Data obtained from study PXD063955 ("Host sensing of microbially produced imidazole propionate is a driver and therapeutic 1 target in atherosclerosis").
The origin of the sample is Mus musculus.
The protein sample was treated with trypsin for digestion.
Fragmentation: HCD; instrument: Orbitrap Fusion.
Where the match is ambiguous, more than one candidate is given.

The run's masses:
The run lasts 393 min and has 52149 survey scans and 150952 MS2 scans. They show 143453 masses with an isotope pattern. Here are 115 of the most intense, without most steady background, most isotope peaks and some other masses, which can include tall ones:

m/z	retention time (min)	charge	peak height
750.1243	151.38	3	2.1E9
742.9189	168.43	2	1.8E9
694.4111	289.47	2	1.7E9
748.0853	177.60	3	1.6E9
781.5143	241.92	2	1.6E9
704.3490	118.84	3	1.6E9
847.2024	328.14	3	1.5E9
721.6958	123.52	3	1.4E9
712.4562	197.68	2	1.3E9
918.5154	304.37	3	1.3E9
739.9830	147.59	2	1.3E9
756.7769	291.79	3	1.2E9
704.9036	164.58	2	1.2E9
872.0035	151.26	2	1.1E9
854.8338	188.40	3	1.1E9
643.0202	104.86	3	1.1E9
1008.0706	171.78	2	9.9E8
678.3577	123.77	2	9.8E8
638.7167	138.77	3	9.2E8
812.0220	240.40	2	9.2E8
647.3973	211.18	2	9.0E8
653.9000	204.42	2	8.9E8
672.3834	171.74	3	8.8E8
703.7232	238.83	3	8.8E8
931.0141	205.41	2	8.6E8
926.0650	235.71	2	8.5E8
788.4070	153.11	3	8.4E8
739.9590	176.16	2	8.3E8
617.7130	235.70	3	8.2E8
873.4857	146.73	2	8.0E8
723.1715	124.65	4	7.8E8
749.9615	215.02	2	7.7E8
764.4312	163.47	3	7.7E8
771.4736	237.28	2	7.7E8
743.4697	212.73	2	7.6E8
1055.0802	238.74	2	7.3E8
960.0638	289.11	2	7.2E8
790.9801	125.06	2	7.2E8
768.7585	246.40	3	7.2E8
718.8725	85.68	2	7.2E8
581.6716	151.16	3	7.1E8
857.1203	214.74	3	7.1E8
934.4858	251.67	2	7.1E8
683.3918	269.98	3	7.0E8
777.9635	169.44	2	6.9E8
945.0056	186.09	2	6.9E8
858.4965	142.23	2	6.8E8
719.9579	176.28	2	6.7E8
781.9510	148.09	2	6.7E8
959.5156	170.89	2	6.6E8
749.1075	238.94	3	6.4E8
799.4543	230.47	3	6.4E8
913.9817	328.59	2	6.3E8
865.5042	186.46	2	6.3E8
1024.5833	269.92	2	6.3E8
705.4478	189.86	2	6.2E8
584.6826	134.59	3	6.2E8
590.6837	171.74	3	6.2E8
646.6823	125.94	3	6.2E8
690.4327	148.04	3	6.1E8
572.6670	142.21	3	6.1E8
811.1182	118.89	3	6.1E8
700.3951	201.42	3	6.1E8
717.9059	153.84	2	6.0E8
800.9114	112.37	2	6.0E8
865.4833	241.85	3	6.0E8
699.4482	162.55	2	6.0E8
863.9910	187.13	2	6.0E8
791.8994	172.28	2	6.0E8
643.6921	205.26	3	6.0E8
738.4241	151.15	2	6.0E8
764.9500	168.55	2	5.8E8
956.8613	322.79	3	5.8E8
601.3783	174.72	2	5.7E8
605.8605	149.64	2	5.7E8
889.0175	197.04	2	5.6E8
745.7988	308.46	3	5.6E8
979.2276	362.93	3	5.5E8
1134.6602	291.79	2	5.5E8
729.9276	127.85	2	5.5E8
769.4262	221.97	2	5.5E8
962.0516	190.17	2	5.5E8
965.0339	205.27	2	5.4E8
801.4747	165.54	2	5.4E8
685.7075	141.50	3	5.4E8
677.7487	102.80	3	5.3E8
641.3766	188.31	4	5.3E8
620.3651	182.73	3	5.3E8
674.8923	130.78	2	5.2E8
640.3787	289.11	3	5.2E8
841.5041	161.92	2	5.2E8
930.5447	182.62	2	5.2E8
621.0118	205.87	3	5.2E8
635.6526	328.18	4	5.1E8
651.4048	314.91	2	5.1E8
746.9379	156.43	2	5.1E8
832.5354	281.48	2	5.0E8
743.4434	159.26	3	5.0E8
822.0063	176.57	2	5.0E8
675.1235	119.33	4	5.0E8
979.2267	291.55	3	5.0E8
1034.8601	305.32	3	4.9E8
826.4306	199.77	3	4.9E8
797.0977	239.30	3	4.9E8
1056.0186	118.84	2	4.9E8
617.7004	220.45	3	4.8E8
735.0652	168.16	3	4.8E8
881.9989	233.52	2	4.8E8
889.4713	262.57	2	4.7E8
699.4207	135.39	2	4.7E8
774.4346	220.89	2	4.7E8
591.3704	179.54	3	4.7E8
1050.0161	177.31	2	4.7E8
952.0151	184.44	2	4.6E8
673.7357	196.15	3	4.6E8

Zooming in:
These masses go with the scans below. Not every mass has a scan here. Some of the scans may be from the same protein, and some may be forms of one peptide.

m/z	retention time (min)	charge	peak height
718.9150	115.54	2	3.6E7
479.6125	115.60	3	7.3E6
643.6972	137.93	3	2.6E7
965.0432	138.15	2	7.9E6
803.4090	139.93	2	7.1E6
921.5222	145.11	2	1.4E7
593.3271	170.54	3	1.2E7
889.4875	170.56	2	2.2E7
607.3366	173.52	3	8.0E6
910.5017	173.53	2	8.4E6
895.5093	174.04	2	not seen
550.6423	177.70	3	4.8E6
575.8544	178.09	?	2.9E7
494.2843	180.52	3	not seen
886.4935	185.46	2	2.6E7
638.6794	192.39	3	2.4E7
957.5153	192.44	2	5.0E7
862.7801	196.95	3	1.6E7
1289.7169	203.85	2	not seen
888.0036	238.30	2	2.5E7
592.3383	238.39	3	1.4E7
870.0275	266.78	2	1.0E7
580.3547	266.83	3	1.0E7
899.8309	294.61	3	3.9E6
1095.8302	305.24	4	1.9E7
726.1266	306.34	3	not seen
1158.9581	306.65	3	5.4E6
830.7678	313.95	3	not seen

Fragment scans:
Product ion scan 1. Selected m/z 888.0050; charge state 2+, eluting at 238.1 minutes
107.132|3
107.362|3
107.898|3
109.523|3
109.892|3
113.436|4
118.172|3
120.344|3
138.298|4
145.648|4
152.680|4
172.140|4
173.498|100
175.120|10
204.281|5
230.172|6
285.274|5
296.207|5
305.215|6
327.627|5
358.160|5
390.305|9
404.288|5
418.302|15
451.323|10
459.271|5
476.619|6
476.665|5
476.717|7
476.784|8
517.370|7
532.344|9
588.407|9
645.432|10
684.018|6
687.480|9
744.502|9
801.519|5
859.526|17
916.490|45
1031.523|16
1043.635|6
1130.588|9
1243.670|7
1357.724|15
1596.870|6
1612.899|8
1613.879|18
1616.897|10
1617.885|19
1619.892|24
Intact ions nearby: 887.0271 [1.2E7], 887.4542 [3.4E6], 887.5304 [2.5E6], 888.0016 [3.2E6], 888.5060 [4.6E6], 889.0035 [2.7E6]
Peptide: (+304.21)-LNLVDLAGSENIGR
Est. probability: 99%
Next best: none
Source protein: Kinesin-like protein KIF11 (Kif11, Q6P9P6)
Peak identities:
* 175.12 = y1
* 305.22 = intact tag
* 390.31 = a1
* 418.30 = b1
* 459.27 = y4
* 532.34 = b2
* 645.43 = b3
* 744.50 = b4
* 859.53 = b5
* 916.49 = y9
* 1031.52 = y10
* 1043.64 = b7
* 1130.59 = y11
* 1243.67 = y12
* 1357.72 = y13

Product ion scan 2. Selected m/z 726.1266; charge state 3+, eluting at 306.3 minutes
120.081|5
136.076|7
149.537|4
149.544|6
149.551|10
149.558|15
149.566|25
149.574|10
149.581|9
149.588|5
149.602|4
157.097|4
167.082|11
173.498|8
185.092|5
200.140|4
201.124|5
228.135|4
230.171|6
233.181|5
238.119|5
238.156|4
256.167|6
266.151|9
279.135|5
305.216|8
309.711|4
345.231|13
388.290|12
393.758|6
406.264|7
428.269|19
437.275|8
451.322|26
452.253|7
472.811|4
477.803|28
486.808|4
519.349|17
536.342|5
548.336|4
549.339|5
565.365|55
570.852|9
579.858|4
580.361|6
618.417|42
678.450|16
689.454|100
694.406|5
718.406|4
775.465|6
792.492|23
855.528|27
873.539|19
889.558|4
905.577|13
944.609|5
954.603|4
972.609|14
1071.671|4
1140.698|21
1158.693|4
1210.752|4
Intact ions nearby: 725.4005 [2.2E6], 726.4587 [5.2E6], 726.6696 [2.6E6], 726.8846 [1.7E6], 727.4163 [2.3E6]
Peptide: (+304.21)-TIVAPSVVSILNINK(+304.21)
Est. probability: 99%
Next best: none
Source protein: Kinesin-like protein KIF11 (Kif11, Q6P9P6)
Peak identities:
* 157.10 = PS-CO internal
* 167.08 = PS-H2O internal
* 185.09 = PS internal
* 200.14 = LN-CO internal
* 201.12 = SI internal
* 228.14 = LN internal
* 305.22 = intact tag
* 406.26 = b1
* 451.32 = y1
* 519.35 = b2
* 548.34 = y2-NH3
* 565.37 = y2
* 618.42 = b3
* 678.45 = y3
* 689.45 = b4
* 775.47 = y4-NH3
* 792.49 = y4
* 855.53 = b6-H2O
* 873.54 = b6
* 905.58 = y5
* 944.61 = a7
* 954.60 = b7-H2O
* 972.61 = b7
* 1071.67 = b8
* 1140.70 = b9-H2O

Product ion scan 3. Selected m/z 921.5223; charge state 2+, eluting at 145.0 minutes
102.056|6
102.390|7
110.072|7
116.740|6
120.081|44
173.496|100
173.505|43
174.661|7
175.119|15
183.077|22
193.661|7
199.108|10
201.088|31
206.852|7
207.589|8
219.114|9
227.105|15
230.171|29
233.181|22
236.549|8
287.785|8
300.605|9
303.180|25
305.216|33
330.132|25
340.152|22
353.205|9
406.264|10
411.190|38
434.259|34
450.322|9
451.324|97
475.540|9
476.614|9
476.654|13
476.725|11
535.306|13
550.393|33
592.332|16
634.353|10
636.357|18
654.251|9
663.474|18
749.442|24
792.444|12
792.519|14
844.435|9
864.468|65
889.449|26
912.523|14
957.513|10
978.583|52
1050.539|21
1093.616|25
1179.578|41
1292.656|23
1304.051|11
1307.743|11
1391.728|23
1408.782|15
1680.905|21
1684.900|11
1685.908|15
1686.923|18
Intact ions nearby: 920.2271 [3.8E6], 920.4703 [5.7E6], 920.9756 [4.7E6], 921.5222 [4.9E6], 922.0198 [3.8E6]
Peptide: (+304.21)-ETTIDGEELVK(+304.21)
Est. probability: 99%
Next best: none
Source protein: Kinesin-like protein KIF11 (Kif11, Q6P9P6)
Peak identities:
* 102.06 = Imm-E
* 305.22 = intact tag
* 406.26 = a1
* 434.26 = b1
* 451.32 = y1
* 535.31 = b2
* 550.39 = y2
* 636.36 = b3
* 663.47 = y3
* 749.44 = b4
* 792.52 = y4
* 864.47 = b5
* 912.52 = precursor-H2O++
* 978.58 = y6
* 1050.54 = b7
* 1093.62 = y7
* 1179.58 = b8
* 1292.66 = b9
* 1307.74 = y9
* 1391.73 = b10
* 1408.78 = y10

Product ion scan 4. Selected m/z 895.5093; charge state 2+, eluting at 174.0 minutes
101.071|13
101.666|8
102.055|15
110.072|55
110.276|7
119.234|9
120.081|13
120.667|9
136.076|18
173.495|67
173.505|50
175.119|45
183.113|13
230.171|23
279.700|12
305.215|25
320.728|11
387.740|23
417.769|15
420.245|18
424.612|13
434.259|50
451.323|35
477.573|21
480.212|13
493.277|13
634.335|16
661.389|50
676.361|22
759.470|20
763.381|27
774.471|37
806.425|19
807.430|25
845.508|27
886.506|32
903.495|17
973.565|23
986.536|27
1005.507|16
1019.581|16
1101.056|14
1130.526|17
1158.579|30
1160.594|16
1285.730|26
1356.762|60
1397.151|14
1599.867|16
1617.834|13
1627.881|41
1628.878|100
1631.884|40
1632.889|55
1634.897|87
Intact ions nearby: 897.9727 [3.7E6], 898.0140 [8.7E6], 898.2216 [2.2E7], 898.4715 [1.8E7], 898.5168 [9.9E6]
Peptide: (+304.21)-EAGNINQSLLTLGR
Est. probability: 90%
Next best: none
Source protein: Kinesin-like protein KIF11 (Kif11, Q6P9P6)
Peak identities:
* 101.07 = Imm-Q
* 102.06 = Imm-E
* 175.12 = y1
* 305.22 = intact tag
* 434.26 = b1
* 676.36 = b4
* 759.47 = y7
* 886.51 = precursor-H2O++
* 903.50 = b6
* 1285.73 = y12
* 1356.76 = y13

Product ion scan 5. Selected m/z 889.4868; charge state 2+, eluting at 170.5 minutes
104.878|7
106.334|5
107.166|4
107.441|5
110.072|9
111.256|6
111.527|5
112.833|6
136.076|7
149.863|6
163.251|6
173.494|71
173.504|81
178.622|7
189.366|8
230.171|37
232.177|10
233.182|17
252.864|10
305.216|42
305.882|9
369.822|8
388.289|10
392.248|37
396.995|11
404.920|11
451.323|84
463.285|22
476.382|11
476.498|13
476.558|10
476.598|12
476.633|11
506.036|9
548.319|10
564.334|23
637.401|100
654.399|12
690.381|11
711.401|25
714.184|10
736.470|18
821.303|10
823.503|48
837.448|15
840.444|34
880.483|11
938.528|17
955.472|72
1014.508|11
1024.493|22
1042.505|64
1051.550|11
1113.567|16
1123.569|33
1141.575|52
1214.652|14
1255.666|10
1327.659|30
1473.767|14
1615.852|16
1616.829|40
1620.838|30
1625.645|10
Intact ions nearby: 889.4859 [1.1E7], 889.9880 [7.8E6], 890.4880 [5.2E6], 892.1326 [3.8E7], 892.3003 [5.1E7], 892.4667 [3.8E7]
Peptide: (+304.21)-SATFEDSVWK(+304.21)
Est. probability: 99%
Next best: none
Source protein: ATP-dependent RNA helicase DDX19A (Ddx19a, Q61655)
Peak identities:
* 305.22 = intact tag
* 392.25 = b1
* 451.32 = y1
* 463.29 = b2
* 564.33 = b3
* 637.40 = y2
* 711.40 = b4
* 736.47 = y3
* 823.50 = y4
* 840.44 = b5
* 880.48 = precursor-H2O++
* 938.53 = y5
* 955.47 = b6
* 1014.51 = a7
* 1024.49 = b7-H2O
* 1042.51 = b7
* 1123.57 = b8-H2O
* 1141.58 = b8
* 1214.65 = y7
* 1327.66 = b9

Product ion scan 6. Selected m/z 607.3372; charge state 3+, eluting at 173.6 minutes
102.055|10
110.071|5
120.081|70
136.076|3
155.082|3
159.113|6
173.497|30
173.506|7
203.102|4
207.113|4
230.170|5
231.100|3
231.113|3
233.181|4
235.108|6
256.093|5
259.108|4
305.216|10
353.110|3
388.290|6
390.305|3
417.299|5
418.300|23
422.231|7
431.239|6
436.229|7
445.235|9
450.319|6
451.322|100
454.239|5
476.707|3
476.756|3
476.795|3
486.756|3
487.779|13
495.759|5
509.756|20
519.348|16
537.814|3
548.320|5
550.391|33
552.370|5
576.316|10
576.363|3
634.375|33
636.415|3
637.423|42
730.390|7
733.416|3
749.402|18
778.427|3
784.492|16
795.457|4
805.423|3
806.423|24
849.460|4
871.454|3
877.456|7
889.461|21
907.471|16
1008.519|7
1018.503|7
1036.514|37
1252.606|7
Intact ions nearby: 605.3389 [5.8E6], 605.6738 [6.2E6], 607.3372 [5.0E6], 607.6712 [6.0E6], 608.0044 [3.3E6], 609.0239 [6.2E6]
Peptide: (+304.21)-LTDN(+0.98)GTEFSVK(+304.21)
Est. probability: 99%
Next best: none
Source protein: Kinesin-like protein KIF11 (Kif11, Q6P9P6)
Peak identities:
* 102.06 = Imm-E
* 120.08 = Imm-F
* 203.10 = TE-CO internal
* 207.11 = FS-CO internal
* 231.10 = TE internal
* 235.11 = FS internal
* 305.22 = intact tag
* 390.31 = a1
* 418.30 = b1
* 451.32 = y1
* 519.35 = b2
* 550.39 = y2
* 634.38 = b3
* 637.42 = y3
* 749.40 = b4
* 778.43 = a5
* 784.49 = y4
* 806.42 = b5
* 889.46 = b6-H2O
* 907.47 = b6
* 1008.52 = a7
* 1018.50 = b7-H2O
* 1036.51 = b7
* 1252.61 = b9-H2O

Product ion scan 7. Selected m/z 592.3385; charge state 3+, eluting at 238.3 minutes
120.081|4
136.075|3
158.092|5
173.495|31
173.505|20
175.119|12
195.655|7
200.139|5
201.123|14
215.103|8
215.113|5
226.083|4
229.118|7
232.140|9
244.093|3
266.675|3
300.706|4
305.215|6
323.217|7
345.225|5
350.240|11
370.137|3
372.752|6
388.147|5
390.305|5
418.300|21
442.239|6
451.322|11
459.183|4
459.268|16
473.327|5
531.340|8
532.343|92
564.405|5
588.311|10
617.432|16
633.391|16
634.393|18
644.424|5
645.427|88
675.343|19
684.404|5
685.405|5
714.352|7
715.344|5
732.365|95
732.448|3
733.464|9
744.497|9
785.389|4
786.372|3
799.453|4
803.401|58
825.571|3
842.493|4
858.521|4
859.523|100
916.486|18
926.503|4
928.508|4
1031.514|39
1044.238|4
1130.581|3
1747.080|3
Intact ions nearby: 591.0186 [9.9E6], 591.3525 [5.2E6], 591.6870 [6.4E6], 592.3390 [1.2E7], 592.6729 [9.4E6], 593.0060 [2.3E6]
Same neutral mass as scan 1, in a different charge state and at about the same time. Shared peaks include scan 1's b3, b4, b5, y1, y4, y9, y10 and y11.
Peptide: (+304.21)-LNLVDLAGSENIGR
Est. probability: 99%
Next best: none
Source protein: Kinesin-like protein KIF11 (Kif11, Q6P9P6)
Peak identities:
* 158.09 = y1-NH3
* 175.12 = y1
* 201.12 = DL-CO internal
* 215.10 = VD internal
* 215.11 = y2-NH3
* 226.08 = EN-H2O internal
* 229.12 = DL internal
* 232.14 = y2
* 244.09 = EN internal
* 305.22 = intact tag
* 345.23 = y3
* 388.15 = GSEN internal
* 390.31 = a1
* 418.30 = b1
* 442.24 = y4-NH3
* 459.27 = y4
* 532.34 = b2
* 588.31 = y5
* 617.43 = a3
* 645.43 = b3
* 675.34 = y6
* 714.35 = y7-H2O
* 715.34 = y7-NH3
* 732.37 = y7
* 744.50 = b4
* 785.39 = y8-H2O
* 786.37 = y8-NH3
* 803.40 = y8
* 842.49 = b5-NH3
* 859.52 = b5
* 916.49 = y9
* 1031.51 = y10
* 1130.58 = y11

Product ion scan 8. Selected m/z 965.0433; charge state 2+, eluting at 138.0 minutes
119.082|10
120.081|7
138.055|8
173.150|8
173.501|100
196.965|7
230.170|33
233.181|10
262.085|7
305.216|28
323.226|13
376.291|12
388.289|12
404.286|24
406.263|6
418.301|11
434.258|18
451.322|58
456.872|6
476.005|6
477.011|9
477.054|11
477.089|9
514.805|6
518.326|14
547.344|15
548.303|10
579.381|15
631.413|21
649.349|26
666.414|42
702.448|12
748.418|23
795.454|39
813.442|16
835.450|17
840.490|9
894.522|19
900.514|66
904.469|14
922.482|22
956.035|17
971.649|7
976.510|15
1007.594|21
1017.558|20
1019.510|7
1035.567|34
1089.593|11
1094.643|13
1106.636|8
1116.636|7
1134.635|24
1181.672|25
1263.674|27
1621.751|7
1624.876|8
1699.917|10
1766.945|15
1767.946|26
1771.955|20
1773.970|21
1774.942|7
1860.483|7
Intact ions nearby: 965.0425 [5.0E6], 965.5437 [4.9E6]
Peptide: (+304.21)-ENTVSSLVESQK(+304.21)
Est. probability: 99%
Next best: none
Source protein: Kinesin-like protein KIF11 (Kif11, Q6P9P6)
Peak identities:
* 305.22 = intact tag
* 406.26 = a1
* 434.26 = b1
* 451.32 = y1
* 548.30 = b2
* 579.38 = y2
* 649.35 = b3
* 666.41 = y3
* 748.42 = b4
* 795.45 = y4
* 835.45 = b5
* 894.52 = y5
* 904.47 = b6-H2O
* 922.48 = b6
* 956.04 = precursor-H2O++
* 1017.56 = b7-H2O
* 1035.57 = b7
* 1094.64 = y7
* 1106.64 = a8
* 1134.64 = b8
* 1181.67 = y8
* 1263.67 = b9

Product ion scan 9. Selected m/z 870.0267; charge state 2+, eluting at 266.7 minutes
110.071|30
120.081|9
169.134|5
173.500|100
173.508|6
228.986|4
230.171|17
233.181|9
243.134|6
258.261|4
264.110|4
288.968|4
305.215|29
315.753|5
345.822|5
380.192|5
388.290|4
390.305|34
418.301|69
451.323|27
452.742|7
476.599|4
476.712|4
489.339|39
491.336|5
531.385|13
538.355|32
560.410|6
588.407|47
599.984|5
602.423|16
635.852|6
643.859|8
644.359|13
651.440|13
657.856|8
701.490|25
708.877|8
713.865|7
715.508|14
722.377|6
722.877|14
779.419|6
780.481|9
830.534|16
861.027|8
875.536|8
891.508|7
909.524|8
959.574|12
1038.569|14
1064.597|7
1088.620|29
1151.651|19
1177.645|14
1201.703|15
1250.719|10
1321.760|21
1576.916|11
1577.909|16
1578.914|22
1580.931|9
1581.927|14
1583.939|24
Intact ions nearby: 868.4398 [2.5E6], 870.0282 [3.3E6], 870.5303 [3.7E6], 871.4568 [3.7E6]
Peptide: (+304.21)-IAVLEEELSK(+304.21)
Est. probability: 99%
Next best: none
Source protein: Kinesin-like protein KIF11 (Kif11, Q6P9P6)
Peak identities:
* 243.13 = LE internal
* 305.22 = intact tag
* 390.31 = a1
* 418.30 = b1
* 451.32 = y1
* 489.34 = b2
* 538.36 = y2
* 560.41 = a3
* 588.41 = b3
* 651.44 = y3
* 701.49 = b4
* 780.48 = y4
* 830.53 = b5
* 861.03 = precursor-H2O++
* 891.51 = y5-H2O
* 909.52 = y5
* 959.57 = b6
* 1038.57 = y6
* 1088.62 = b7
* 1151.65 = y7
* 1201.70 = b8
* 1250.72 = y8
* 1321.76 = y9

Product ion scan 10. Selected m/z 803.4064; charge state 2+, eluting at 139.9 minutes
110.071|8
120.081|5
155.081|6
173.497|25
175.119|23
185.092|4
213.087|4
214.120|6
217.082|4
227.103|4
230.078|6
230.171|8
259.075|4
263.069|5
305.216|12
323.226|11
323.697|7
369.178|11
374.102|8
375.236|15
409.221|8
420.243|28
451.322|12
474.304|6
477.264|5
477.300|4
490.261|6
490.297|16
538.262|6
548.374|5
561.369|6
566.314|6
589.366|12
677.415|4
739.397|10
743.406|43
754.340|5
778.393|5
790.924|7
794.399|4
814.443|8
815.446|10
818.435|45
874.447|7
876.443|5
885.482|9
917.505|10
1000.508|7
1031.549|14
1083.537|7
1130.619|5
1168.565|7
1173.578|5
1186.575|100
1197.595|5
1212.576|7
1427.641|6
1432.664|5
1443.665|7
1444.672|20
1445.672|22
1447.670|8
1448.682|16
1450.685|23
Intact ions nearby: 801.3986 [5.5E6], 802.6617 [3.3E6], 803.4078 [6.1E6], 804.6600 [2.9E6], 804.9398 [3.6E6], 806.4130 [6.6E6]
Peptide: (+304.21)-N(+0.98)GVYISEESFR
Est. probability: 99%
Next best: none
Source protein: Kinesin-like protein KIF11 (Kif11, Q6P9P6)
Peak identities:
* 120.08 = Imm-F
* 175.12 = y1
* 305.22 = intact tag
* 409.22 = y3
* 420.24 = b1
* 477.26 = b2
* 538.26 = y4
* 739.40 = b4
* 754.34 = y6
* 794.40 = precursor-H2O++
* 1168.57 = y10-H2O
* 1186.58 = y10
* 1197.60 = b8

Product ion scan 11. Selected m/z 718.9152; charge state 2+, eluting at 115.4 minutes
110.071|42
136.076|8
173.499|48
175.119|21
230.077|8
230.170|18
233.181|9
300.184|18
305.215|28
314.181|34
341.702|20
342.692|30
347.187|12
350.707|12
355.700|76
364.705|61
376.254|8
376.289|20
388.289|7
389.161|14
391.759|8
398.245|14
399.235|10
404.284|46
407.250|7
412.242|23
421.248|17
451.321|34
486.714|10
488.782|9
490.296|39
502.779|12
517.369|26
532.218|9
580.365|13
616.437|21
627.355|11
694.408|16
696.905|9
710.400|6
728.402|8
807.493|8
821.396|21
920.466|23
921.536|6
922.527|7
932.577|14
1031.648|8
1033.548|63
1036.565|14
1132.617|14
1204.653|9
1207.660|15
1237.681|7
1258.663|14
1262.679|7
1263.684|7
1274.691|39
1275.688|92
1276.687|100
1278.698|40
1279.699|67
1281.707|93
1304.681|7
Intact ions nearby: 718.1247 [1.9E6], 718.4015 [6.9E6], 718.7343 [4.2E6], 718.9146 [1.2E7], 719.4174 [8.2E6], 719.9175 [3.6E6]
Peptide: (+304.21)-VLVTTNVC(+57.02)AR
Est. probability: 99%
Next best: none
Source protein: ATP-dependent RNA helicase DDX19A (Ddx19a, Q61655)
Peak identities:
* 175.12 = y1
* 305.22 = intact tag
* 376.29 = a1
* 389.16 = y3-NH3
* 404.28 = b1
* 517.37 = b2
* 616.44 = b3
* 710.40 = precursor-NH3++
* 821.40 = y7
* 920.47 = y8
* 932.58 = b6
* 1031.65 = b7
* 1033.55 = y9

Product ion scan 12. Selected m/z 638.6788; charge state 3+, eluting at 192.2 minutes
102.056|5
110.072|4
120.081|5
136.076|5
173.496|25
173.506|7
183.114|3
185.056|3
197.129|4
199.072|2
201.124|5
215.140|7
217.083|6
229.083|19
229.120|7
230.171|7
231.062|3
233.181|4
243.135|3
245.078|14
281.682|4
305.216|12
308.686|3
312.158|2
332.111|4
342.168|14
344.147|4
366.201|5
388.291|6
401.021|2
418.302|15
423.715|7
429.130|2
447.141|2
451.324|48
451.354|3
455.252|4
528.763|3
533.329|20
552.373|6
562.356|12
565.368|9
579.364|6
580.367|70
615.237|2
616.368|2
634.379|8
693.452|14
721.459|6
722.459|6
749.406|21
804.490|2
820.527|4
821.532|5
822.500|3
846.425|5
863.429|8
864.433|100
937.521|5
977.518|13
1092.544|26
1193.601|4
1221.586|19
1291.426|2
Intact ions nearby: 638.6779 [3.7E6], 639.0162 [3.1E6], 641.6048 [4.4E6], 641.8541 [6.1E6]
Peptide: (+304.21)-LDTDDLDEIEK(+304.21)
Est. probability: 99%
Next best: none
Source protein: ATP-dependent RNA helicase DDX19A (Ddx19a, Q61655)
Peak identities:
* 102.06 = Imm-E
* 199.07 = DT-H2O internal
* 201.12 = DL-CO internal
* 215.14 = EI-CO internal
* 217.08 = DT internal
* 229.12 = DL internal
* 231.06 = DD internal
* 243.14 = EI internal
* 245.08 = DE internal
* 281.68 = y2-H2O++
* 305.22 = intact tag
* 332.11 = DTD internal
* 344.15 = DDL internal
* 418.30 = b1
* 447.14 = DTDD internal
* 451.32 = y1
* 533.33 = b2
* 562.36 = y2-H2O
* 580.37 = y2
* 616.37 = b3-H2O
* 634.38 = b3
* 693.45 = y3
* 749.41 = b4
* 804.49 = y4-H2O
* 822.50 = y4
* 846.43 = b5-H2O
* 864.43 = b5
* 937.52 = y5
* 977.52 = b6
* 1092.54 = b7
* 1193.60 = a8
* 1221.59 = b8

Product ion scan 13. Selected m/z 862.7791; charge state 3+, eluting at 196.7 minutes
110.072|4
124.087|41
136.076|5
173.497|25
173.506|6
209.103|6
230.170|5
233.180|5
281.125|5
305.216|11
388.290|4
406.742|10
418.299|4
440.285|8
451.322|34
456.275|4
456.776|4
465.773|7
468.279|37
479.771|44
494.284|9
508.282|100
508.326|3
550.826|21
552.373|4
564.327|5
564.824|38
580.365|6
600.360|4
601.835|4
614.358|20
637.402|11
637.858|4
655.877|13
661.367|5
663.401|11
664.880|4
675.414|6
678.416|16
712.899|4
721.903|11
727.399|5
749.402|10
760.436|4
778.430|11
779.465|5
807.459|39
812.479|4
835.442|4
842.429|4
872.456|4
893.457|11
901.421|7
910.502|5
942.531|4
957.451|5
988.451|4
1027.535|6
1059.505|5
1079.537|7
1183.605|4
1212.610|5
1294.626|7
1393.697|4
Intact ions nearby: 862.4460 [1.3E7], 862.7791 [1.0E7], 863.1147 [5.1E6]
Peptide: unidentified

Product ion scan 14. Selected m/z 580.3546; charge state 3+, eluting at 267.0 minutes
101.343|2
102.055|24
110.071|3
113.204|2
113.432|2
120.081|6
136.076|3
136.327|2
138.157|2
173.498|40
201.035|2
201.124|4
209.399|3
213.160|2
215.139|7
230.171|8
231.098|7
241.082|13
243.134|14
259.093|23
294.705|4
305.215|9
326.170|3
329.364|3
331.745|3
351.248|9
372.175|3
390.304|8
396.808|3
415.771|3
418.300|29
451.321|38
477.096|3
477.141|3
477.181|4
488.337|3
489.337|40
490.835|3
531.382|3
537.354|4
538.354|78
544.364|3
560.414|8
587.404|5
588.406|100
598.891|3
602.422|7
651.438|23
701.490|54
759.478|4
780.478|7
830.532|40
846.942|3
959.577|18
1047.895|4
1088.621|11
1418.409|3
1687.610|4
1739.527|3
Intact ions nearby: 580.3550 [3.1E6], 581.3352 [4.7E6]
Same neutral mass as scan 9, at another charge and at about the same time. The peaks in common include that scan's b4, b5, b6, b7, y1, y2, y3 and y4.
Peptide: (+304.21)-IAVLEEELSK(+304.21)
Est. probability: 99%
Next best: none
Source protein: Kinesin-like protein KIF11 (Kif11, Q6P9P6)
Peak identities:
* 102.06 = Imm-E
* 201.12 = LS internal
* 213.16 = VL internal
* 215.14 = LE-CO internal
* 231.10 = EE-CO internal
* 241.08 = EE-H2O internal
* 243.13 = LE internal
* 259.09 = EE internal
* 305.22 = intact tag
* 372.18 = LEE internal
* 390.30 = a1
* 418.30 = b1
* 451.32 = y1
* 489.34 = b2
* 538.35 = y2
* 560.41 = a3
* 588.41 = b3
* 651.44 = y3
* 701.49 = b4
* 780.48 = y4
* 830.53 = b5
* 959.58 = b6
* 1088.62 = b7

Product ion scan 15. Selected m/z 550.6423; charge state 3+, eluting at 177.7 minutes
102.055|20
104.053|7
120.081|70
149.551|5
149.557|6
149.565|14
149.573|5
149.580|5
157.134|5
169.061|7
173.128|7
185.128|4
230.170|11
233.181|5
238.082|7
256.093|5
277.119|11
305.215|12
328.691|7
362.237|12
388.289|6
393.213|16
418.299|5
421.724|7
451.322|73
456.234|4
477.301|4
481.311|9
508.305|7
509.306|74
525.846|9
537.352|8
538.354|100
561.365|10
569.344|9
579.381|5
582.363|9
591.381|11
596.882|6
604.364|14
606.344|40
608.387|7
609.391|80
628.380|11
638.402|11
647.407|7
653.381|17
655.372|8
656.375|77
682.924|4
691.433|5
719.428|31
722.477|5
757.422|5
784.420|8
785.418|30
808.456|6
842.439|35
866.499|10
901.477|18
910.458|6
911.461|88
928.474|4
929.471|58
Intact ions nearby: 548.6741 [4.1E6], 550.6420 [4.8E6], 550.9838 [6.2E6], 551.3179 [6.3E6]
Peptide: (+304.21)-ATELFMDSK(+304.21)
Est. probability: 99%
Next best: none
Source protein: Kinesin-like protein KIF11 (Kif11, Q6P9P6)
Peak identities:
* 102.06 = Imm-E
* 104.05 = Imm-M
* 120.08 = Imm-F
* 305.22 = intact tag
* 451.32 = y1
* 477.30 = b2
* 538.35 = y2
* 606.34 = b3
* 653.38 = y3
* 691.43 = a4
* 719.43 = b4
* 784.42 = y4
* 866.50 = b5
Probable second peptide in the scan: (+304.21)-GFFEGSIASK(+304.21) (3+), giving b2 509.31, y3 609.39, b3 656.38, y4 722.48, b4 785.42, b5 842.44, b6 929.47

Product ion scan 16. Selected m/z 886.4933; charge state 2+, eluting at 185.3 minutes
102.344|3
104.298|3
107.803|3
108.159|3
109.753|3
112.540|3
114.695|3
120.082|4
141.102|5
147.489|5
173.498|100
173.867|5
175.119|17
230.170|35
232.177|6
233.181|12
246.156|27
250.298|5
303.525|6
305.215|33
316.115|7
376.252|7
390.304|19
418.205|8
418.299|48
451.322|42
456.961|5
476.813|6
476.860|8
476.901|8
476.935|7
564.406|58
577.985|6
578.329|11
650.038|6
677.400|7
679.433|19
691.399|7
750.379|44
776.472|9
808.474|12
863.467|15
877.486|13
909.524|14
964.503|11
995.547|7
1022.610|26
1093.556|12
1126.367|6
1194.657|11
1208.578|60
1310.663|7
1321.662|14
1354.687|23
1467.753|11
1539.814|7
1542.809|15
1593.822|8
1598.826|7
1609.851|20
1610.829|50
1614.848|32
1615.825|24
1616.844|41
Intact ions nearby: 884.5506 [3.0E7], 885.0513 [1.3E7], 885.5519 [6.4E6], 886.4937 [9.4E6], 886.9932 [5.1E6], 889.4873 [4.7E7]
Peptide: (+304.21)-LC(+57.02)GDLTEDLK(+304.21)
Est. probability: 99%
Next best: none
Source protein: Kinesin-like protein KIF11 (Kif11, Q6P9P6)
Peak identities:
* 305.22 = intact tag
* 390.30 = a1
* 418.30 = b1
* 451.32 = y1
* 564.41 = y2
* 578.33 = b2
* 679.43 = y3
* 750.38 = b4
* 808.47 = y4
* 863.47 = b5
* 877.49 = precursor-H2O++
* 909.52 = y5
* 964.50 = b6
* 1022.61 = y6
* 1093.56 = b7
* 1194.66 = y8
* 1208.58 = b8
* 1321.66 = b9
* 1354.69 = y9

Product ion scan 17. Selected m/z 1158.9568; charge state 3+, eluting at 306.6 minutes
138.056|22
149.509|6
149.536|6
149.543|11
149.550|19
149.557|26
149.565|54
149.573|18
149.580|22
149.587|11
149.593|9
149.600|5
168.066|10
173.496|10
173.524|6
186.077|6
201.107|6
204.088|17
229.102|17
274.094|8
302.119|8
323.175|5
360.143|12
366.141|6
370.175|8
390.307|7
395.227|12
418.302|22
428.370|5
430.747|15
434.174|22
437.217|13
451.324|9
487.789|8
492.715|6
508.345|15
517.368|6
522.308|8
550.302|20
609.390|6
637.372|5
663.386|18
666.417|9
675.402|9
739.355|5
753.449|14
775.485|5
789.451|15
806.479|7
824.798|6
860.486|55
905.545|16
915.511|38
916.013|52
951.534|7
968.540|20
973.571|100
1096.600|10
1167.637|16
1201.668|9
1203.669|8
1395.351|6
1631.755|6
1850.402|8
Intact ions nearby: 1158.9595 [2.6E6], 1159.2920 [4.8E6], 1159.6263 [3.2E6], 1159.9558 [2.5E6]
Peptide: (+304.21)-IQENALPMMLAEPPQNLIAQSQSGTGK(+304.21)
Est. probability: 99%
Next best: none
Source protein: ATP-dependent RNA helicase DDX19A (Ddx19a, Q61655)
Peak identities:
* 323.18 = PPQ internal
* 360.14 = PMM internal
* 390.31 = a1
* 418.30 = b1
* 437.22 = PPQN internal
* 451.32 = y1
* 508.35 = y2
* 550.30 = PPQNL internal
* 609.39 = y3
* 637.37 = PQNLIA internal
* 663.39 = PPQNLI internal
* 666.42 = y4
* 675.40 = b3
* 753.45 = y5
* 789.45 = b4
* 860.49 = b5
* 915.51 = y15++
* 916.01 = y15++ M+1
* 968.54 = y7
* 973.57 = b6
* 1096.60 = y8
* 1167.64 = y9
* 1201.67 = b8

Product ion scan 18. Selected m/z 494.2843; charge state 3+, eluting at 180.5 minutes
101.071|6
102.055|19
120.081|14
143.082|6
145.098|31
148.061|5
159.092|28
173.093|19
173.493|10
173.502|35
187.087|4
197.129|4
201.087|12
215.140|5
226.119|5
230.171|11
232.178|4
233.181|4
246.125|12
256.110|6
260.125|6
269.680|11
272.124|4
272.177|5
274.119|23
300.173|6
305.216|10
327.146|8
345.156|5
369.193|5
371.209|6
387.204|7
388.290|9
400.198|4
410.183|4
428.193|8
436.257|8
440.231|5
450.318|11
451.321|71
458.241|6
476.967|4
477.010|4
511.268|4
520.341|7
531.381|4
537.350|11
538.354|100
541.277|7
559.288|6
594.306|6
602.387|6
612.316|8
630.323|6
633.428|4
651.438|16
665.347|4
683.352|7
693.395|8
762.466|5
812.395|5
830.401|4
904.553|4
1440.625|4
Peptide: TASWLAAELSK(+304.21)
Est. probability: 99%
Next best: none
Source protein: ATP-dependent RNA helicase DDX19A (Ddx19a, Q61655)
Peak identities:
* 102.06 = Imm-E
* 143.08 = AA internal
* 145.10 = a2
* 159.09 = Imm-W
* 173.09 = b2
* 201.09 = AE internal
* 246.13 = SW-CO internal
* 256.11 = SW-H2O internal
* 260.13 = b3
* 269.68 = y2++
* 272.12 = AAE internal
* 272.18 = WL-CO internal
* 274.12 = SW internal
* 300.17 = WL internal
* 305.22 = intact tag
* 327.15 = ASW-H2O internal
* 345.16 = ASW internal
* 369.19 = SWL-H2O internal
* 371.21 = WLA internal
* 387.20 = SWL internal
* 428.19 = b4-H2O
* 451.32 = y1
* 458.24 = ASWL internal
* 520.34 = y2-H2O
* 538.35 = y2
* 541.28 = b5-H2O
* 559.29 = b5
* 612.32 = b6-H2O
* 630.32 = b6
* 633.43 = y3-H2O
* 651.44 = y3
* 683.35 = b7-H2O
* 762.47 = y4-H2O
* 812.40 = b8-H2O
* 830.40 = b8
* 904.55 = y6-H2O

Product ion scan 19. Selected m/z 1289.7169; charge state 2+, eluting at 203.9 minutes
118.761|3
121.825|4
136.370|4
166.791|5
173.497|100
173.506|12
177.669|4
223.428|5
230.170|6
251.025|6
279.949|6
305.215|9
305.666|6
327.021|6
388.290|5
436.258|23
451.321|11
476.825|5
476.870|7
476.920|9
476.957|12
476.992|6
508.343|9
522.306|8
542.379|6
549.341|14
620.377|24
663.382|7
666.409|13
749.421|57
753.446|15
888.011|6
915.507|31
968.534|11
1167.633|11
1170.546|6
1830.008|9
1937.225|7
Against scan 17, this peptide measures about 896.43 Da lighter. Shared peaks include that scan's y1, y2, y4, y5, y7, y9 and y15++.
Peptide: (+304.21)-MLAEPPQNLIAQSQSGTGK(+304.21)
Est. probability: 99%
Next best: none
Source protein: ATP-dependent RNA helicase DDX19A (Ddx19a, Q61655)
Peak identities:
* 305.22 = intact tag
* 436.26 = b1
* 451.32 = y1
* 508.34 = y2
* 549.34 = b2
* 620.38 = b3
* 663.38 = PPQNLI internal
* 666.41 = y4
* 749.42 = b4
* 753.45 = y5
* 915.51 = y15++
* 968.53 = y7
* 1167.63 = y9
* 1830.01 = y15

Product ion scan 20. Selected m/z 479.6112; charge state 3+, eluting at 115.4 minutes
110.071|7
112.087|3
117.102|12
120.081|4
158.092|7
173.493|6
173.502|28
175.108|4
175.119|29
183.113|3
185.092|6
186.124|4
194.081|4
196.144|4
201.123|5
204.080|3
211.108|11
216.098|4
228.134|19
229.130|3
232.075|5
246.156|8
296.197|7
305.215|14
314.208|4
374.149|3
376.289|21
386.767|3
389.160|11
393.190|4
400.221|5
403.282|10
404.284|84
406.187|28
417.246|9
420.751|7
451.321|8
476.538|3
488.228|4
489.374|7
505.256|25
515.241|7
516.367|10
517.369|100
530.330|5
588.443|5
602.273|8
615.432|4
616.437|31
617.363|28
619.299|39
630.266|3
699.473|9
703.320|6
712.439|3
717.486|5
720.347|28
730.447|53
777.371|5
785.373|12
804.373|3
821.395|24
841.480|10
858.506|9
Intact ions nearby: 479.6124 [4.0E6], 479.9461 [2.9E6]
Same neutral mass as scan 11, in a different charge state and at about the same time. The peaks in common include scan 11's b1, b2, b3, y1 and y7.
Peptide: (+304.21)-VLVTTNVC(+57.02)AR
Est. probability: 99%
Next best: none
Source protein: ATP-dependent RNA helicase DDX19A (Ddx19a, Q61655)
Peak identities:
* 112.09 = Imm-R-NH3
* 158.09 = y1-NH3
* 175.12 = y1
* 183.11 = VT-H2O internal
* 201.12 = VT internal
* 204.08 = C(+57.02)A-CO internal
* 216.10 = TN internal
* 229.13 = y2-NH3
* 232.08 = C(+57.02)A internal
* 246.16 = y2
* 296.20 = LVT-H2O internal
* 305.22 = intact tag
* 314.21 = LVT internal
* 374.15 = NVC(+57.02) internal
* 376.29 = a1
* 389.16 = y3-NH3
* 404.28 = b1
* 406.19 = y3
* 488.23 = y4-NH3
* 489.37 = a2
* 505.26 = y4
* 517.37 = b2
* 588.44 = a3
* 602.27 = y5-NH3
* 616.44 = b3
* 619.30 = y5
* 699.47 = b4-H2O
* 703.32 = y6-NH3
* 717.49 = b4
* 720.35 = y6
* 804.37 = y7-NH3
* 821.40 = y7

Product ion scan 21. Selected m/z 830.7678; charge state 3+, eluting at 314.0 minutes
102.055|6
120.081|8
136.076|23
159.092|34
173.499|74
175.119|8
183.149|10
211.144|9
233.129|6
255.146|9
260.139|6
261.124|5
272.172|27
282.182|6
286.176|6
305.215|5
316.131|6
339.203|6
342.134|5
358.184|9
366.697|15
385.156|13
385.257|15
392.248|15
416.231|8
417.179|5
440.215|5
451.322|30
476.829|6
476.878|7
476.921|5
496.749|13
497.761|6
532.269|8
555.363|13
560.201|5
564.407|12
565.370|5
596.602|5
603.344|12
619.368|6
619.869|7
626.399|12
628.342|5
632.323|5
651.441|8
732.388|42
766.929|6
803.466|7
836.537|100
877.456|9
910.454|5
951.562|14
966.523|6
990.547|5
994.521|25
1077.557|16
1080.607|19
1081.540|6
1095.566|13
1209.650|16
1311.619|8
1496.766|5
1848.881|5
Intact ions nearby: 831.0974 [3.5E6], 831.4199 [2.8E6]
Peptide: (+304.21)-SPNEVYTWEEDPLAGIIPR
Est. probability: 99%
Next best: none
Source protein: Kinesin-like protein KIF11 (Kif11, Q6P9P6)
Peak identities:
* 102.06 = Imm-E
* 136.08 = Imm-Y
* 159.09 = Imm-W
* 175.12 = y1
* 183.15 = PL-CO internal
* 211.14 = PL internal
* 255.15 = y2-NH3
* 272.17 = y2
* 282.18 = PLA internal
* 305.22 = intact tag
* 316.13 = WE internal
* 339.20 = PLAG internal
* 385.26 = y3
* 392.25 = b1
* 417.18 = TWE internal
* 440.22 = PNEV internal
* 555.36 = y5
* 560.20 = WEED internal
* 565.37 = PLAGII internal
* 603.34 = b3
* 626.40 = y6
* 732.39 = b4
* 836.54 = y8
* 951.56 = y9
* 966.52 = a6
* 994.52 = b6
* 1077.56 = b7-H2O
* 1080.61 = y10
* 1095.57 = b7
* 1209.65 = y11
* 1496.77 = y13

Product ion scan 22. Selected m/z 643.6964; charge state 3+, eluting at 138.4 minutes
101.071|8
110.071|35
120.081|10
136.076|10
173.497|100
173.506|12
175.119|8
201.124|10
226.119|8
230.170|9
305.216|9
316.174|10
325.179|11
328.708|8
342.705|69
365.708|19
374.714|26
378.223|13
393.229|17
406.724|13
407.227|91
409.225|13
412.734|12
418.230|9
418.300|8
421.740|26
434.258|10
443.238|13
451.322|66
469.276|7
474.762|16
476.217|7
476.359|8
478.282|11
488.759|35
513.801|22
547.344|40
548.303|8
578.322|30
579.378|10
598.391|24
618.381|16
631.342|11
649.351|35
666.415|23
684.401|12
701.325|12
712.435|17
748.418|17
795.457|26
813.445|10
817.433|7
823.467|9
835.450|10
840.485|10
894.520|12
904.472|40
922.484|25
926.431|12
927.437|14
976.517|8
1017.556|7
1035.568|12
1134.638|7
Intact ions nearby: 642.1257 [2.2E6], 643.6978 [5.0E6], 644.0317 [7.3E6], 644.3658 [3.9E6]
The same neutral mass as scan 8, in a different charge state and at about the same time. Shared peaks include that scan's b6, b7, b8, y1, y2, y3, y4 and y5.
Peptide: (+304.21)-ENTVSSLVESQK(+304.21)
Est. probability: 99%
Next best: none
Source protein: Kinesin-like protein KIF11 (Kif11, Q6P9P6)
Peak identities:
* 101.07 = Imm-Q
* 305.22 = intact tag
* 434.26 = b1
* 451.32 = y1
* 548.30 = b2
* 579.38 = y2
* 631.34 = b3-H2O
* 649.35 = b3
* 666.42 = y3
* 748.42 = b4
* 795.46 = y4
* 835.45 = b5
* 894.52 = y5
* 904.47 = b6-H2O
* 922.48 = b6
* 1017.56 = b7-H2O
* 1035.57 = b7
* 1134.64 = b8

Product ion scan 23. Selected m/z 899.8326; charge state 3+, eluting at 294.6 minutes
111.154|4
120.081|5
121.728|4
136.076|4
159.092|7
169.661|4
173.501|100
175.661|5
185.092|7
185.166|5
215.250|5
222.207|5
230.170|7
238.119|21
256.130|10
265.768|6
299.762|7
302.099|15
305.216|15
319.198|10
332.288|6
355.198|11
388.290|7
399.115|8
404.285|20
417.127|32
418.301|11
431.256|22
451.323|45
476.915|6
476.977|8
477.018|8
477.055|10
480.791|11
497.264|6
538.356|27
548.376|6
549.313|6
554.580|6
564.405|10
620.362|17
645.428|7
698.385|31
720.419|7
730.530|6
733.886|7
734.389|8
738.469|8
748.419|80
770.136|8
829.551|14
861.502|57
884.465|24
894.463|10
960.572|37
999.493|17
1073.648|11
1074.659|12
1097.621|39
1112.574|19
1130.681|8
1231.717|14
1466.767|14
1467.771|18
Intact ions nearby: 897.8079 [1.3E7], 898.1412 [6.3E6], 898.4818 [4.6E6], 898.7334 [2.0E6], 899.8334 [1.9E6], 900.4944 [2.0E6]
Peptide: (+304.21)-VSEQIVIGTPGTVLDWC(+57.02)SK(+304.21)
Est. probability: 99%
Next best: none
Source protein: ATP-dependent RNA helicase DDX19A (Ddx19a, Q61655)
Peak identities:
* 159.09 = Imm-W
* 238.12 = GTP-H2O internal
* 256.13 = GTP internal
* 305.22 = intact tag
* 355.20 = PGTV internal
* 404.29 = b1
* 451.32 = y1
* 538.36 = y2
* 620.36 = b3
* 698.39 = y3
* 733.89 = y10++
* 734.39 = y10++ M+1
* 748.42 = b4
* 861.50 = b5
* 884.47 = y4
* 960.57 = b6
* 999.49 = y5
* 1073.65 = b7
* 1074.66 = b7 M+1
* 1112.57 = y6
* 1130.68 = b8
* 1231.72 = b9
* 1466.77 = y10
* 1467.77 = y10 M+1

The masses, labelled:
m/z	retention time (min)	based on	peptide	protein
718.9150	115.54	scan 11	(+304.21)-VLVTTNVC(+57.02)AR	Ddx19a
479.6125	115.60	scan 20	(+304.21)-VLVTTNVC(+57.02)AR	Ddx19a
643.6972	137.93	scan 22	(+304.21)-ENTVSSLVESQK(+304.21)	Kif11
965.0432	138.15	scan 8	(+304.21)-ENTVSSLVESQK(+304.21)	Kif11
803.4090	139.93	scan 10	(+304.21)-N(+0.98)GVYISEESFR	Kif11
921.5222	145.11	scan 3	(+304.21)-ETTIDGEELVK(+304.21)	Kif11
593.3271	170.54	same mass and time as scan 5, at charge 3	(+304.21)-SATFEDSVWK(+304.21)	Ddx19a
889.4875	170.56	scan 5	(+304.21)-SATFEDSVWK(+304.21)	Ddx19a
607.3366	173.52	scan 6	(+304.21)-LTDN(+0.98)GTEFSVK(+304.21)	Kif11
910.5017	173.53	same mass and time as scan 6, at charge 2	(+304.21)-LTDN(+0.98)GTEFSVK(+304.21)	Kif11
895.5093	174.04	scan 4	(+304.21)-EAGNINQSLLTLGR	Kif11
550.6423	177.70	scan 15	(+304.21)-ATELFMDSK(+304.21)	Kif11
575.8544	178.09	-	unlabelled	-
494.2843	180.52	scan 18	TASWLAAELSK(+304.21)	Ddx19a
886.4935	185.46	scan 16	(+304.21)-LC(+57.02)GDLTEDLK(+304.21)	Kif11
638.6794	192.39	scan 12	(+304.21)-LDTDDLDEIEK(+304.21)	Ddx19a
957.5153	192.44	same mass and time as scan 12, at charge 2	(+304.21)-LDTDDLDEIEK(+304.21)	Ddx19a
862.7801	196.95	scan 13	unlabelled	-
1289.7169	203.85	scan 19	(+304.21)-MLAEPPQNLIAQSQSGTGK(+304.21)	Ddx19a
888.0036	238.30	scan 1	(+304.21)-LNLVDLAGSENIGR	Kif11
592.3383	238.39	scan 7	(+304.21)-LNLVDLAGSENIGR	Kif11
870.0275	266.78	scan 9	(+304.21)-IAVLEEELSK(+304.21)	Kif11
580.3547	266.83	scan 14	(+304.21)-IAVLEEELSK(+304.21)	Kif11
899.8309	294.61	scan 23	(+304.21)-VSEQIVIGTPGTVLDWC(+57.02)SK(+304.21)	Ddx19a
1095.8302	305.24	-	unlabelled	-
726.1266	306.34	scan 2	(+304.21)-TIVAPSVVSILNINK(+304.21)	Kif11
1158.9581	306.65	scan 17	(+304.21)-IQENALPMMLAEPPQNLIAQSQSGTGK(+304.21)	Ddx19a
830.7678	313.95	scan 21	(+304.21)-SPNEVYTWEEDPLAGIIPR	Kif11

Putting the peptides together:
- Scans 1, 2, 3, 4, 6, 7, 8, 9, 10, 14, 15, 16, 21 and 22: 11 peptides of Kinesin-like protein KIF11 (Kif11, Q6P9P6). These scans cover residues 119-137, 146-156, 246-256, 260-273, 283-296, 395-405, 425-443, 637-651 and 690-711 of its 1052 residues.
- Scans 5, 11, 12, 17, 18, 19, 20 and 23: 7 peptides of ATP-dependent RNA helicase DDX19A (Ddx19a, Q61655). These scans cover residues 117-143, 208-226, 273-282, 344-354, 385-394 and 465-475 of its 478 residues.